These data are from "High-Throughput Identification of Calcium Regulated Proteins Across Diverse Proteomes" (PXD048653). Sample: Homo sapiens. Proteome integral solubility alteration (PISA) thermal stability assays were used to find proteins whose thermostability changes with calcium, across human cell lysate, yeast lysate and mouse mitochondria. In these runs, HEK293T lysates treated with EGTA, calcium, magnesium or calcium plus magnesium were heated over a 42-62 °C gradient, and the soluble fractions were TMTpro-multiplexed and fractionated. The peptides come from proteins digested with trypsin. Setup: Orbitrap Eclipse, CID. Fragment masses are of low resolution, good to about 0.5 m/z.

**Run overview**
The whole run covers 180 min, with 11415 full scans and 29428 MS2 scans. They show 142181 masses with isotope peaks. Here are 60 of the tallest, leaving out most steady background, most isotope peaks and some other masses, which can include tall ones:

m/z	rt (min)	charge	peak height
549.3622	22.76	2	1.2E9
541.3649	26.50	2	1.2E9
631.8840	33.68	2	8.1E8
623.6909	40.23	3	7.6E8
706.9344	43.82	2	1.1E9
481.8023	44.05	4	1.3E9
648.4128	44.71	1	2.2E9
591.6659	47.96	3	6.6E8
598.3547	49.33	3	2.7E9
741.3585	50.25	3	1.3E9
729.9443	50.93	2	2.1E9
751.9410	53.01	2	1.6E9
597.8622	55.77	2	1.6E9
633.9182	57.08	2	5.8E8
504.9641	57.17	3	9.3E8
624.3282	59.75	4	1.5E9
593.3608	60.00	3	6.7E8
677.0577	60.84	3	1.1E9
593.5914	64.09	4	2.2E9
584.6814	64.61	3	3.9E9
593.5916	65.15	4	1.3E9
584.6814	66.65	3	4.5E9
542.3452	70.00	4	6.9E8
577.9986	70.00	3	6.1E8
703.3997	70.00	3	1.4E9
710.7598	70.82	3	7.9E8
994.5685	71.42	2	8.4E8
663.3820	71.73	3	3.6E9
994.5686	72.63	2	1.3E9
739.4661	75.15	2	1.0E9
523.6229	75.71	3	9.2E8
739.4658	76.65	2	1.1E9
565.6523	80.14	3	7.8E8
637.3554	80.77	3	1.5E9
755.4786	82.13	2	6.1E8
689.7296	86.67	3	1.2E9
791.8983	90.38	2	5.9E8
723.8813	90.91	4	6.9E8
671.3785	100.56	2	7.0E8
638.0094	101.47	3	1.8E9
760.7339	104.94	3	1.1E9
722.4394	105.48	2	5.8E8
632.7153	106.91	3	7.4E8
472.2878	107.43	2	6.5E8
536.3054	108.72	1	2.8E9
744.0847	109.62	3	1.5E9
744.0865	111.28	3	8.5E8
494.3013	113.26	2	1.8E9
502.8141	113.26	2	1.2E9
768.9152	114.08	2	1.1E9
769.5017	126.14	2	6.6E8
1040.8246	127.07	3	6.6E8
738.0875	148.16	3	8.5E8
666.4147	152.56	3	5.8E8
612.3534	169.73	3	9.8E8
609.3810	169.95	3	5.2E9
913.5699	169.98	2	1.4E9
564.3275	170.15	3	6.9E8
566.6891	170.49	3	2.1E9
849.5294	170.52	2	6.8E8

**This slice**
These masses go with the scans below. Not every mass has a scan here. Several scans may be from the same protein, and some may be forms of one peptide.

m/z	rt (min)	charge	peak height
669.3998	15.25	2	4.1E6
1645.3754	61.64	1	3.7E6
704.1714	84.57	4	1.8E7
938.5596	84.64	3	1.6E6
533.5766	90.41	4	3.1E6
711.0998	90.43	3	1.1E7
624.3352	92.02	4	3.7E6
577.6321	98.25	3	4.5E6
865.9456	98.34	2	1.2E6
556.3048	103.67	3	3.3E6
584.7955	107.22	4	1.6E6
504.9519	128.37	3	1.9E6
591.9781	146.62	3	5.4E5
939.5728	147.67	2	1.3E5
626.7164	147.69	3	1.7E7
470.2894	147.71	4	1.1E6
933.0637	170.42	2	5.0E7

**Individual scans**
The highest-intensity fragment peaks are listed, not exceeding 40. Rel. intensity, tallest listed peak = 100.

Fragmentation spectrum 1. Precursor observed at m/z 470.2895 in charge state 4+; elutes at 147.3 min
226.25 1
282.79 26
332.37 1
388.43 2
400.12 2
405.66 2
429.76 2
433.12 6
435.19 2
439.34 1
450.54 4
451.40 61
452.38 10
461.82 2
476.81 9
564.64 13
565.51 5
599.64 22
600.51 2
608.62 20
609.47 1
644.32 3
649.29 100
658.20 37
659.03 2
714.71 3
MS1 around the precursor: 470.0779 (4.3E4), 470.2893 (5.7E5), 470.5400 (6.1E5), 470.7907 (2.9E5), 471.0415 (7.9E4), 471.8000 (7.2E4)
Candidates, best first:
  [+304.2071]-EPFHSILSVLK[+304.2071] - 90%
From: NAD(P)H-hydrate epimerase (NAXE, Q8NCW5)
Assignments:
226.25 1 ?
282.79 26 y2^2+
332.37 1 ?
388.43 2 ?
400.12 2 ?
405.66 2 ?
429.76 2 ?
433.12 6 ?
435.19 2 ?
439.34 1 ?
450.54 4 ?
451.40 61 y1
452.38 10 y1 isotope
461.82 2 ?
476.81 9 ?
564.64 13 y2 or b7^2+
565.51 5 ?
599.64 22 b8-H2O^2+
600.51 2 ?
608.62 20 b8^2+
609.47 1 ?
644.32 3 ?
649.29 100 ?
658.20 37 b9^2+
659.03 2 ?
714.71 3 ?

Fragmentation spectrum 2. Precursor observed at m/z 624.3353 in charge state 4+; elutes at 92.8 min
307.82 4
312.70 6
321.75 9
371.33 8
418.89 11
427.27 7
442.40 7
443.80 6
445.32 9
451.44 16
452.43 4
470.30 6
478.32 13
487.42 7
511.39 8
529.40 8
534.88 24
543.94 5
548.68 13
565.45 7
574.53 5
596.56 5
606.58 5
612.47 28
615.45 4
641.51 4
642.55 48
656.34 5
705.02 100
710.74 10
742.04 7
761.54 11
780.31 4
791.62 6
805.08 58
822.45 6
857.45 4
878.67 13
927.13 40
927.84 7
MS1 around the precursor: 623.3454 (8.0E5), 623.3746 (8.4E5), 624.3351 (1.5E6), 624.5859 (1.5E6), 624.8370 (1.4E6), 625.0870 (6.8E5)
Candidates, best first:
  [+304.2071]-HSLPFSLPSQMEPRPDVPR - 99%
From: E3 ubiquitin-protein ligase CBL (CBL, P22681)
Assignments:
307.82 4 ?
312.70 6 ?
321.75 9 b3^2+
371.33 8 y3
418.89 11 y7^2+
427.27 7 ?
442.40 7 b1
443.80 6 b5^2+
445.32 9 ?
451.44 16 ?
452.43 4 ?
470.30 6 ?
478.32 13 ?
487.42 7 b6^2+
511.39 8 b2-H2O
529.40 8 b2
534.88 24 ?
543.94 5 b7^2+
548.68 13 y9^2+
565.45 7 y5-H2O
574.53 5 ?
596.56 5 ?
606.58 5 ?
612.47 28 ?
615.45 4 ?
641.51 4 ?
642.55 48 b3
656.34 5 ?
705.02 100 y12^2+
710.74 10 ?
742.04 7 ?
761.54 11 y13^2+
780.31 4 ?
791.62 6 ?
805.08 58 y14^2+
822.45 6 ?
857.45 4 ?
878.67 13 y15^2+ or b13^2+
927.13 40 y16^2+
927.84 7 ?

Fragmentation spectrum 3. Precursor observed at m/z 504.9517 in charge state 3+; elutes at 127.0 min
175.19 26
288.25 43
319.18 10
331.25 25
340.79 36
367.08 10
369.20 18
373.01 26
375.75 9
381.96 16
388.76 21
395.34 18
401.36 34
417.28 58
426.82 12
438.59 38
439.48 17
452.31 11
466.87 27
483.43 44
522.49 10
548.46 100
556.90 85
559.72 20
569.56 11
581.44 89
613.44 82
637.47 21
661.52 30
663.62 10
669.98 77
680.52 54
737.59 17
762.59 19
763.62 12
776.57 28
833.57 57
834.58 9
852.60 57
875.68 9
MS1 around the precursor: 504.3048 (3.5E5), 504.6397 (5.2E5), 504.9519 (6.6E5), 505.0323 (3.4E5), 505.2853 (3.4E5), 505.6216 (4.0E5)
Candidates, best first:
  [+304.2071]-FEVGDIM[+15.9949]LIR - 99%
From: Purine nucleoside phosphorylase (PNP, P00491)
Assignments:
175.19 26 y1
288.25 43 y2
319.18 10 ?
331.25 25 y5^2+
340.79 36 ?
367.08 10 ?
369.20 18 ?
373.01 26 ?
375.75 9 ?
381.96 16 ?
388.76 21 y6^2+
395.34 18 ?
401.36 34 y3
417.28 58 y7^2+
426.82 12 b5^2+
438.59 38 ?
439.48 17 ?
452.31 11 b1
466.87 27 y8^2+
483.43 44 b6^2+
522.49 10 y9-H2O^2+
548.46 100 y4
556.90 85 b7^2+
559.72 20 ?
569.56 11 ?
581.44 89 b2
613.44 82 b8^2+
637.47 21 ?
661.52 30 y5
663.62 10 ?
669.98 77 b9^2+
680.52 54 b3
737.59 17 b4
762.59 19 ?
763.62 12 ?
776.57 28 y6
833.57 57 y7
834.58 9 ?
852.60 57 b5
875.68 9 ?

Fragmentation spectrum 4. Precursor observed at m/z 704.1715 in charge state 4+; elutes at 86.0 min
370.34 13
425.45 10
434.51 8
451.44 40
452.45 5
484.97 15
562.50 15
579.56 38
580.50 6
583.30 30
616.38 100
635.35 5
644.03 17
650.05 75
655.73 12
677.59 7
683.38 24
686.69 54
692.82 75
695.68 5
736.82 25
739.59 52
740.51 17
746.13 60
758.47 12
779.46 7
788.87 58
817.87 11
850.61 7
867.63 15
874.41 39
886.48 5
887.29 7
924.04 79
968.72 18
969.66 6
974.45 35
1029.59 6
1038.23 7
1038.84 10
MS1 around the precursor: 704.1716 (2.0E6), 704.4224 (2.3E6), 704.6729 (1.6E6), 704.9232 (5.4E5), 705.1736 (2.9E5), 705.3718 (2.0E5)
Candidates, best first:
  [+304.2071]-RPNK[+304.2071]PLFTALVTQC[+57.0215]QK[+304.2071] - 90%
From: NAD(P)H-hydrate epimerase (NAXE, Q8NCW5)
Assignments:
370.34 13 y3^2+
425.45 10 ?
434.51 8 y4^2+ or y1-NH3
451.44 40 y1
452.45 5 y1 isotope
484.97 15 y5^2+
562.50 15 y2-NH3
579.56 38 y2
580.50 6 y2 isotope
583.30 30 b10^3+
616.38 100 b11^3+
635.35 5 ?
644.03 17 ?
650.05 75 b12^3+
655.73 12 ?
677.59 7 ?
683.38 24 ?
686.69 54 ?
692.82 75 b13^3+
695.68 5 ?
736.82 25 ?
739.59 52 y3
740.51 17 y3 isotope
746.13 60 b14^3+
758.47 12 ?
779.46 7 ?
788.87 58 b15^3+
817.87 11 b9^2+
850.61 7 y4-NH3
867.63 15 y4
874.41 39 b10^2+
886.48 5 ?
887.29 7 ?
924.04 79 b11^2+
968.72 18 y5
969.66 6 y5 isotope
974.45 35 b12^2+
1029.59 6 ?
1038.23 7 b13^2+
1038.84 10 ?

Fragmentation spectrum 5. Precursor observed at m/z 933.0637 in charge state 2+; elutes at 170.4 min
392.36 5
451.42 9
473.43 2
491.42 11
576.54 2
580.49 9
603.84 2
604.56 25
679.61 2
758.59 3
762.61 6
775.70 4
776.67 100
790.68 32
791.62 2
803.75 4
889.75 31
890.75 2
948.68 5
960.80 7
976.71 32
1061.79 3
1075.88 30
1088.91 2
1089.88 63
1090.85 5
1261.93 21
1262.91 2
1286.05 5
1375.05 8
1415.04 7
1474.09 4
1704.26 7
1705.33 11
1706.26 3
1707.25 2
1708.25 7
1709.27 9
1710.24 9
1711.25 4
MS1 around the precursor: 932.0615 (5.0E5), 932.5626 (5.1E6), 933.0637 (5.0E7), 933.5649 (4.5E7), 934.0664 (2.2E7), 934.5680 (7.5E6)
Candidates, best first:
  [+304.2071]-SVLWWLPVEK[+304.2071] - 99%
From: Inactive C-alpha-formylglycine-generating enzyme 2 (SUMF2, Q8NBJ7)
Assignments:
392.36 5 b1
451.42 9 y1
473.43 2 b2-H2O
491.42 11 b2
576.54 2 a3
580.49 9 y2
603.84 2 ?
604.56 25 b3
679.61 2 y3
758.59 3 y4-H2O
762.61 6 a4
775.70 4 ?
776.67 100 y4
790.68 32 b4
791.62 2 b4 isotope
803.75 4 ?
889.75 31 y5
890.75 2 y5 isotope
948.68 5 a5
960.80 7 ?
976.71 32 b5
1061.79 3 a6
1075.88 30 y6
1088.91 2 ?
1089.88 63 b6
1090.85 5 b6 isotope
1261.93 21 y7
1262.91 2 y7 isotope
1286.05 5 b8
1375.05 8 y8
1415.04 7 b9
1474.09 4 y9
1704.26 7 ?
1705.33 11 ?
1706.26 3 ?
1707.25 2 ?
1708.25 7 ?
1709.27 9 ?
1710.24 9 ?
1711.25 4 ?

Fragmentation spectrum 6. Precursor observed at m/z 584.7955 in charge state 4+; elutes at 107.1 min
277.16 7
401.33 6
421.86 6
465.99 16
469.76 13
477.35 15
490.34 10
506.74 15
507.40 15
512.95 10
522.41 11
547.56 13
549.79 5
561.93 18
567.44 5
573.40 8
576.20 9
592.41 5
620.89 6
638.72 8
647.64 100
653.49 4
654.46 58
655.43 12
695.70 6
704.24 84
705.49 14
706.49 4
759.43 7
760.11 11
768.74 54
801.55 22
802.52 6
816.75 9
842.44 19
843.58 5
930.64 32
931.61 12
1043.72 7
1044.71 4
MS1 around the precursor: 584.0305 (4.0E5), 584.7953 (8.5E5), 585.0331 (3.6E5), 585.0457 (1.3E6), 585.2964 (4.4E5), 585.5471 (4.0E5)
Candidates, best first:
  [+304.2071]-SDFFELLSNHHLDSQSR - 99%
From: Transcription elongation regulator 1 (TCERG1, O14776)
Assignments:
277.16 7 ?
401.33 6 b4^2+
421.86 6 y7^2+
465.99 16 b5^2+
469.76 13 y12^3+
477.35 15 y4
490.34 10 y8^2+
506.74 15 ?
507.40 15 b2
512.95 10 y13^3+
522.41 11 b6^2+
547.56 13 y9^2+
549.79 5 ?
561.93 18 y14^3+
567.44 5 ?
573.40 8 ?
576.20 9 ?
592.41 5 y5
620.89 6 ?
638.72 8 ?
647.64 100 y11^2+
653.49 4 ?
654.46 58 b3
655.43 12 b3 isotope
695.70 6 ?
704.24 84 y12^2+
705.49 14 y6
706.49 4 y6 isotope
759.43 7 ?
760.11 11 ?
768.74 54 y13^2+
801.55 22 b4
802.52 6 b4 isotope
816.75 9 b11^2+
842.44 19 y7
843.58 5 y7 isotope
930.64 32 b13^2+ or b5
931.61 12 ?
1043.72 7 b6
1044.71 4 b6 isotope

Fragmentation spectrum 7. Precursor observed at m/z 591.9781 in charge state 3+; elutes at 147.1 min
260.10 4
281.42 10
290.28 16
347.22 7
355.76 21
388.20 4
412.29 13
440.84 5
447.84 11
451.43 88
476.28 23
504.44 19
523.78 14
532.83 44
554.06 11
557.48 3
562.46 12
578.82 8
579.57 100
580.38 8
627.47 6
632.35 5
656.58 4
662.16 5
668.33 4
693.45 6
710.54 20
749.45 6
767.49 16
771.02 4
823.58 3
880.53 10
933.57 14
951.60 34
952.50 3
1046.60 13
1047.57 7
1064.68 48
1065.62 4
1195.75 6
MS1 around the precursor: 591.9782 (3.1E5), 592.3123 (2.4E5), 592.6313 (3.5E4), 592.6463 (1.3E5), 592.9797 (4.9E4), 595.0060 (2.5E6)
Candidates, best first:
  ESGC[+57.0215]SFVLALMQK[+304.2071] - 99%
From: Calpain-1 catalytic subunit (CAPN1, P07384)
Assignments:
260.10 4 ?
281.42 10 ?
290.28 16 y2^2+
347.22 7 ?
355.76 21 ?
388.20 4 ?
412.29 13 y4^2+
440.84 5 b8^2+
447.84 11 y5^2+
451.43 88 y1
476.28 23 b9^2+
504.44 19 y6^2+
523.78 14 b10-H2O^2+
532.83 44 b10^2+
554.06 11 y7^2+
557.48 3 ?
562.46 12 y2-NH3
578.82 8 ?
579.57 100 y2
580.38 8 y2 isotope
627.47 6 y8^2+
632.35 5 ?
656.58 4 ?
662.16 5 y9-H2O^2+
668.33 4 b6
693.45 6 y3-NH3
710.54 20 y3
749.45 6 b7-H2O
767.49 16 b7
771.02 4 ?
823.58 3 ?
880.53 10 b8
933.57 14 b9-H2O
951.60 34 b9
952.50 3 b9 isotope
1046.60 13 b10-H2O
1047.57 7 b10-H2O isotope
1064.68 48 b10
1065.62 4 b10 isotope
1195.75 6 b11

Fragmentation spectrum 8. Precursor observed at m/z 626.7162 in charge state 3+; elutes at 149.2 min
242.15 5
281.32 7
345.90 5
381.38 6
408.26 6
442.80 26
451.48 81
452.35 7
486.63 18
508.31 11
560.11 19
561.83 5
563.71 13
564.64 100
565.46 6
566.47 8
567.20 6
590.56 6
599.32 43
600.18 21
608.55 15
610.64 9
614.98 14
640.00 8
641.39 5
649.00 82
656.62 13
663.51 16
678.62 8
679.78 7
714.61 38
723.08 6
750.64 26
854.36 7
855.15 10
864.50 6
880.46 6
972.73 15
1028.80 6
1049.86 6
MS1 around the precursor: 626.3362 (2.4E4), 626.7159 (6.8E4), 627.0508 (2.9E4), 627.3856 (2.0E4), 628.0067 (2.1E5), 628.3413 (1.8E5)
Candidates, best first:
  [+304.2071]-EPFHSILSVLK[+304.2071] - 99%
From: NAD(P)H-hydrate epimerase (NAXE, Q8NCW5)
Assignments:
242.15 5 ?
281.32 7 ?
345.90 5 ?
381.38 6 ?
408.26 6 b4^2+
442.80 26 b5-H2O^2+
451.48 81 y1
452.35 7 y1 isotope
486.63 18 ?
508.31 11 b6^2+
560.11 19 ?
561.83 5 ?
563.71 13 ?
564.64 100 y2
565.46 6 y2 isotope
566.47 8 ?
567.20 6 ?
590.56 6 ?
599.32 43 b8-H2O^2+
600.18 21 ?
608.55 15 b8^2+
610.64 9 ?
614.98 14 ?
640.00 8 ?
641.39 5 ?
649.00 82 b9-H2O^2+
656.62 13 ?
663.51 16 y3
678.62 8 b3
679.78 7 ?
714.61 38 b10^2+
723.08 6 y10^2+
750.64 26 y4
854.36 7 ?
855.15 10 ?
864.50 6 ?
880.46 6 ?
972.73 15 ?
1028.80 6 ?
1049.86 6 ?

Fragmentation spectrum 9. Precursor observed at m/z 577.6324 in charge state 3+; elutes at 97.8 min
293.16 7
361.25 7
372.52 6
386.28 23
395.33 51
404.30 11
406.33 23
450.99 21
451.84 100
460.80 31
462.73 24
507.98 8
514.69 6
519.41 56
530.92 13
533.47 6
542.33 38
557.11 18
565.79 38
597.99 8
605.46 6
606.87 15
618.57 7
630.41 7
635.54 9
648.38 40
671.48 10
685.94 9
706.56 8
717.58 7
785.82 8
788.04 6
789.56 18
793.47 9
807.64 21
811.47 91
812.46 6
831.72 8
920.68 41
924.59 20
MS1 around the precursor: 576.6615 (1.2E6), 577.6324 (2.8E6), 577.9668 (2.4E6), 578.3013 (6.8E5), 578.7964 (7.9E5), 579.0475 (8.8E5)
Candidates, best first:
  [+304.2071]-WNTTLYEGTWR - 99%
From: Calpain-1 catalytic subunit (CAPN1, P07384)
Assignments:
293.16 7 ?
361.25 7 y2
372.52 6 ?
386.28 23 ?
395.33 51 ?
404.30 11 b4^2+
406.33 23 y6^2+
450.99 21 ?
451.84 100 b5-H2O^2+
460.80 31 b5^2+
462.73 24 y7^2+
507.98 8 ?
514.69 6 ?
519.41 56 y4
530.92 13 ?
533.47 6 b6-H2O^2+
542.33 38 b6^2+
557.11 18 ?
565.79 38 ?
597.99 8 b7-H2O^2+
605.46 6 b2
606.87 15 b7^2+
618.57 7 ?
630.41 7 y5-H2O
635.54 9 b8^2+
648.38 40 y5
671.48 10 ?
685.94 9 b9^2+
706.56 8 b3
717.58 7 ?
785.82 8 ?
788.04 6 ?
789.56 18 b4-H2O
793.47 9 y6-H2O
807.64 21 b4
811.47 91 y6
812.46 6 y6 isotope
831.72 8 ?
920.68 41 b5
924.59 20 y7

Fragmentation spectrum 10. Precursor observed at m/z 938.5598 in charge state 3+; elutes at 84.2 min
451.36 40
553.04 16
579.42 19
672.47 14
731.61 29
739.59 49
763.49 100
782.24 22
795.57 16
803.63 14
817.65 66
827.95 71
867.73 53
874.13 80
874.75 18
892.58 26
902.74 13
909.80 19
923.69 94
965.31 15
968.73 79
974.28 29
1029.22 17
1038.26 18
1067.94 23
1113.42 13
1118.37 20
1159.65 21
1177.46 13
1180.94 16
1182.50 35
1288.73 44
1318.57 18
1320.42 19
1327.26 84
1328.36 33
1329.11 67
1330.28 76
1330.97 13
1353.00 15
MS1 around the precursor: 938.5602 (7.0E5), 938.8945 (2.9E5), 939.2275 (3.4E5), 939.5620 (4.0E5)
The same neutral mass as scan 4, at another charge, but 2 min earlier. Shared peaks include scan 4's b11^2+, b12^2+, b13^2+, y1, y2, y3, y4 and y5.
Candidates, best first:
  [+304.2071]-RPNK[+304.2071]PLFTALVTQC[+57.0215]QK[+304.2071] - 99%
From: NAD(P)H-hydrate epimerase (NAXE, Q8NCW5)
Assignments:
451.36 40 y1
553.04 16 b4^2+
579.42 19 y2
672.47 14 b3
731.61 29 b7^2+
739.59 49 y3
763.49 100 ?
782.24 22 b8^2+
795.57 16 ?
803.63 14 ?
817.65 66 b9^2+
827.95 71 ?
867.73 53 y4
874.13 80 b10^2+
874.75 18 ?
892.58 26 ?
902.74 13 ?
909.80 19 ?
923.69 94 b11^2+
965.31 15 b12-H2O^2+
968.73 79 y5
974.28 29 b12^2+
1029.22 17 b13-H2O^2+
1038.26 18 b13^2+
1067.94 23 y6
1113.42 13 ?
1118.37 20 b14^2+
1159.65 21 ?
1177.46 13 y15^2+
1180.94 16 y7
1182.50 35 b15^2+
1288.73 44 ?
1318.57 18 ?
1320.42 19 ?
1327.26 84 ?
1328.36 33 ?
1329.11 67 ?
1330.28 76 ?
1330.97 13 ?
1353.00 15 y9

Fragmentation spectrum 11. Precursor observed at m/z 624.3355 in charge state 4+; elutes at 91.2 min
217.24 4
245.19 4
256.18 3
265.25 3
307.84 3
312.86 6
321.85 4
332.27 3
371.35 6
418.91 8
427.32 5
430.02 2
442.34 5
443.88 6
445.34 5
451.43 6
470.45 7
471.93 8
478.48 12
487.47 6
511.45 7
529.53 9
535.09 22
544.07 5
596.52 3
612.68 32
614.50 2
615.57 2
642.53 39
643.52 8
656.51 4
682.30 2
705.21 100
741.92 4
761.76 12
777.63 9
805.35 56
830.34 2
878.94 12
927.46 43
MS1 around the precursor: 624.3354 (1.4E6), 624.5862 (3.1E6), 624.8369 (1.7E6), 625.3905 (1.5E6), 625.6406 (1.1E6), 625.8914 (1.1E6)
Same precursor as scan 2, but 2 min earlier. The peaks in common include scan 2's b6^2+, b7^2+, y3, y7^2+, y12^2+, y13^2+, y14^2+ and y16^2+.
Candidates, best first:
  [+304.2071]-HSLPFSLPSQMEPRPDVPR - 99%
From: E3 ubiquitin-protein ligase CBL (CBL, P22681)
Assignments:
217.24 4 ?
245.19 4 ?
256.18 3 ?
265.25 3 b2^2+
307.84 3 ?
312.86 6 ?
321.85 4 b3^2+
332.27 3 ?
371.35 6 y3
418.91 8 y7^2+
427.32 5 ?
430.02 2 ?
442.34 5 b1
443.88 6 b5^2+
445.34 5 ?
451.43 6 ?
470.45 7 ?
471.93 8 ?
478.48 12 b6-H2O^2+
487.47 6 b6^2+
511.45 7 b2-H2O
529.53 9 b2
535.09 22 b7-H2O^2+
544.07 5 b7^2+
596.52 3 ?
612.68 32 y10^2+ or y16-H2O^3+
614.50 2 a3
615.57 2 ?
642.53 39 b3
643.52 8 b3 isotope
656.51 4 ?
682.30 2 ?
705.21 100 y12^2+
741.92 4 ?
761.76 12 y13^2+
777.63 9 ?
805.35 56 y14^2+
830.34 2 ?
878.94 12 y15^2+ or b13^2+
927.46 43 y16^2+

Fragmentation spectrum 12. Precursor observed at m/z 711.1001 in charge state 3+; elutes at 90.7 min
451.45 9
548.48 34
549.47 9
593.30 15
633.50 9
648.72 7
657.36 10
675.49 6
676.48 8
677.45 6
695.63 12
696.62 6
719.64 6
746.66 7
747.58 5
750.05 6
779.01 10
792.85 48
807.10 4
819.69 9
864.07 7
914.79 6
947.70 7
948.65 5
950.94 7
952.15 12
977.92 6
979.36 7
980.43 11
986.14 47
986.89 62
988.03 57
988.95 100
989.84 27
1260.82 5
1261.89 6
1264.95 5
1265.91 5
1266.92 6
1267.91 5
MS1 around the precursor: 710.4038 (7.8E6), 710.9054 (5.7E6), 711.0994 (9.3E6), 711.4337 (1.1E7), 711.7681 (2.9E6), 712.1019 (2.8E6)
Candidates, best first:
  [+304.2071]-TNLWQGK[+304.2071]FPK[+304.2071] - 99%
From: Inactive C-alpha-formylglycine-generating enzyme 2 (SUMF2, Q8NBJ7)
Assignments:
451.45 9 y1
548.48 34 y2
549.47 9 y2 isotope
593.30 15 y5^2+
633.50 9 b3
648.72 7 ?
657.36 10 y6^2+
675.49 6 ?
676.48 8 ?
677.45 6 ?
695.63 12 y3
696.62 6 y3 isotope
719.64 6 ?
746.66 7 ?
747.58 5 ?
750.05 6 y7^2+
779.01 10 ?
792.85 48 b8^2+
807.10 4 ?
819.69 9 b4
864.07 7 ?
914.79 6 ?
947.70 7 b5
948.65 5 b5 isotope
950.94 7 ?
952.15 12 ?
977.92 6 ?
979.36 7 ?
980.43 11 ?
986.14 47 ?
986.89 62 ?
988.03 57 ?
988.95 100 ?
989.84 27 ?
1260.82 5 ?
1261.89 6 ?
1264.95 5 ?
1265.91 5 ?
1266.92 6 ?
1267.91 5 ?

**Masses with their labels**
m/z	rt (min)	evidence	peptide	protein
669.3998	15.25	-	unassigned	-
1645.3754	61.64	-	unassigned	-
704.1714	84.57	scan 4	[+304.2071]-RPNK[+304.2071]PLFTALVTQC[+57.0215]QK[+304.2071]	NAXE
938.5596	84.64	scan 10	[+304.2071]-RPNK[+304.2071]PLFTALVTQC[+57.0215]QK[+304.2071]	NAXE
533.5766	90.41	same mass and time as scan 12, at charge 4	[+304.2071]-TNLWQGK[+304.2071]FPK[+304.2071]	SUMF2
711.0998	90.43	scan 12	[+304.2071]-TNLWQGK[+304.2071]FPK[+304.2071]	SUMF2
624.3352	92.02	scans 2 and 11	[+304.2071]-HSLPFSLPSQMEPRPDVPR	CBL
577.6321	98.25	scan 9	[+304.2071]-WNTTLYEGTWR	CAPN1
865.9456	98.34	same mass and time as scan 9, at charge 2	[+304.2071]-WNTTLYEGTWR	CAPN1
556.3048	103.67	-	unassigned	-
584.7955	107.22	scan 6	[+304.2071]-SDFFELLSNHHLDSQSR	TCERG1
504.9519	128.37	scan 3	[+304.2071]-FEVGDIM[+15.9949]LIR	PNP
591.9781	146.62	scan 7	ESGC[+57.0215]SFVLALMQK[+304.2071]	CAPN1
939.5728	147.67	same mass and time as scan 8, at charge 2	[+304.2071]-EPFHSILSVLK[+304.2071]	NAXE
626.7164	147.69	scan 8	[+304.2071]-EPFHSILSVLK[+304.2071]	NAXE
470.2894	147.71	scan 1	[+304.2071]-EPFHSILSVLK[+304.2071]	NAXE
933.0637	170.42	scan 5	[+304.2071]-SVLWWLPVEK[+304.2071]	SUMF2

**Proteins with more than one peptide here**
- Scans 1, 4, 8 and 10: 2 peptides of NAD(P)H-hydrate epimerase (NAXE, Q8NCW5). These scans cover residues 145-160 and 198-208 of its 288 residues.
- Scans 5 and 12: 2 peptides of Inactive C-alpha-formylglycine-generating enzyme 2 (SUMF2, Q8NBJ7). These scans cover residues 114-123 and 193-202 of its 301 residues.
- Scans 7 and 9: 2 peptides of Calpain-1 catalytic subunit (CAPN1, P07384). These scans cover residues 366-376 and 414-426 of its 714 residues.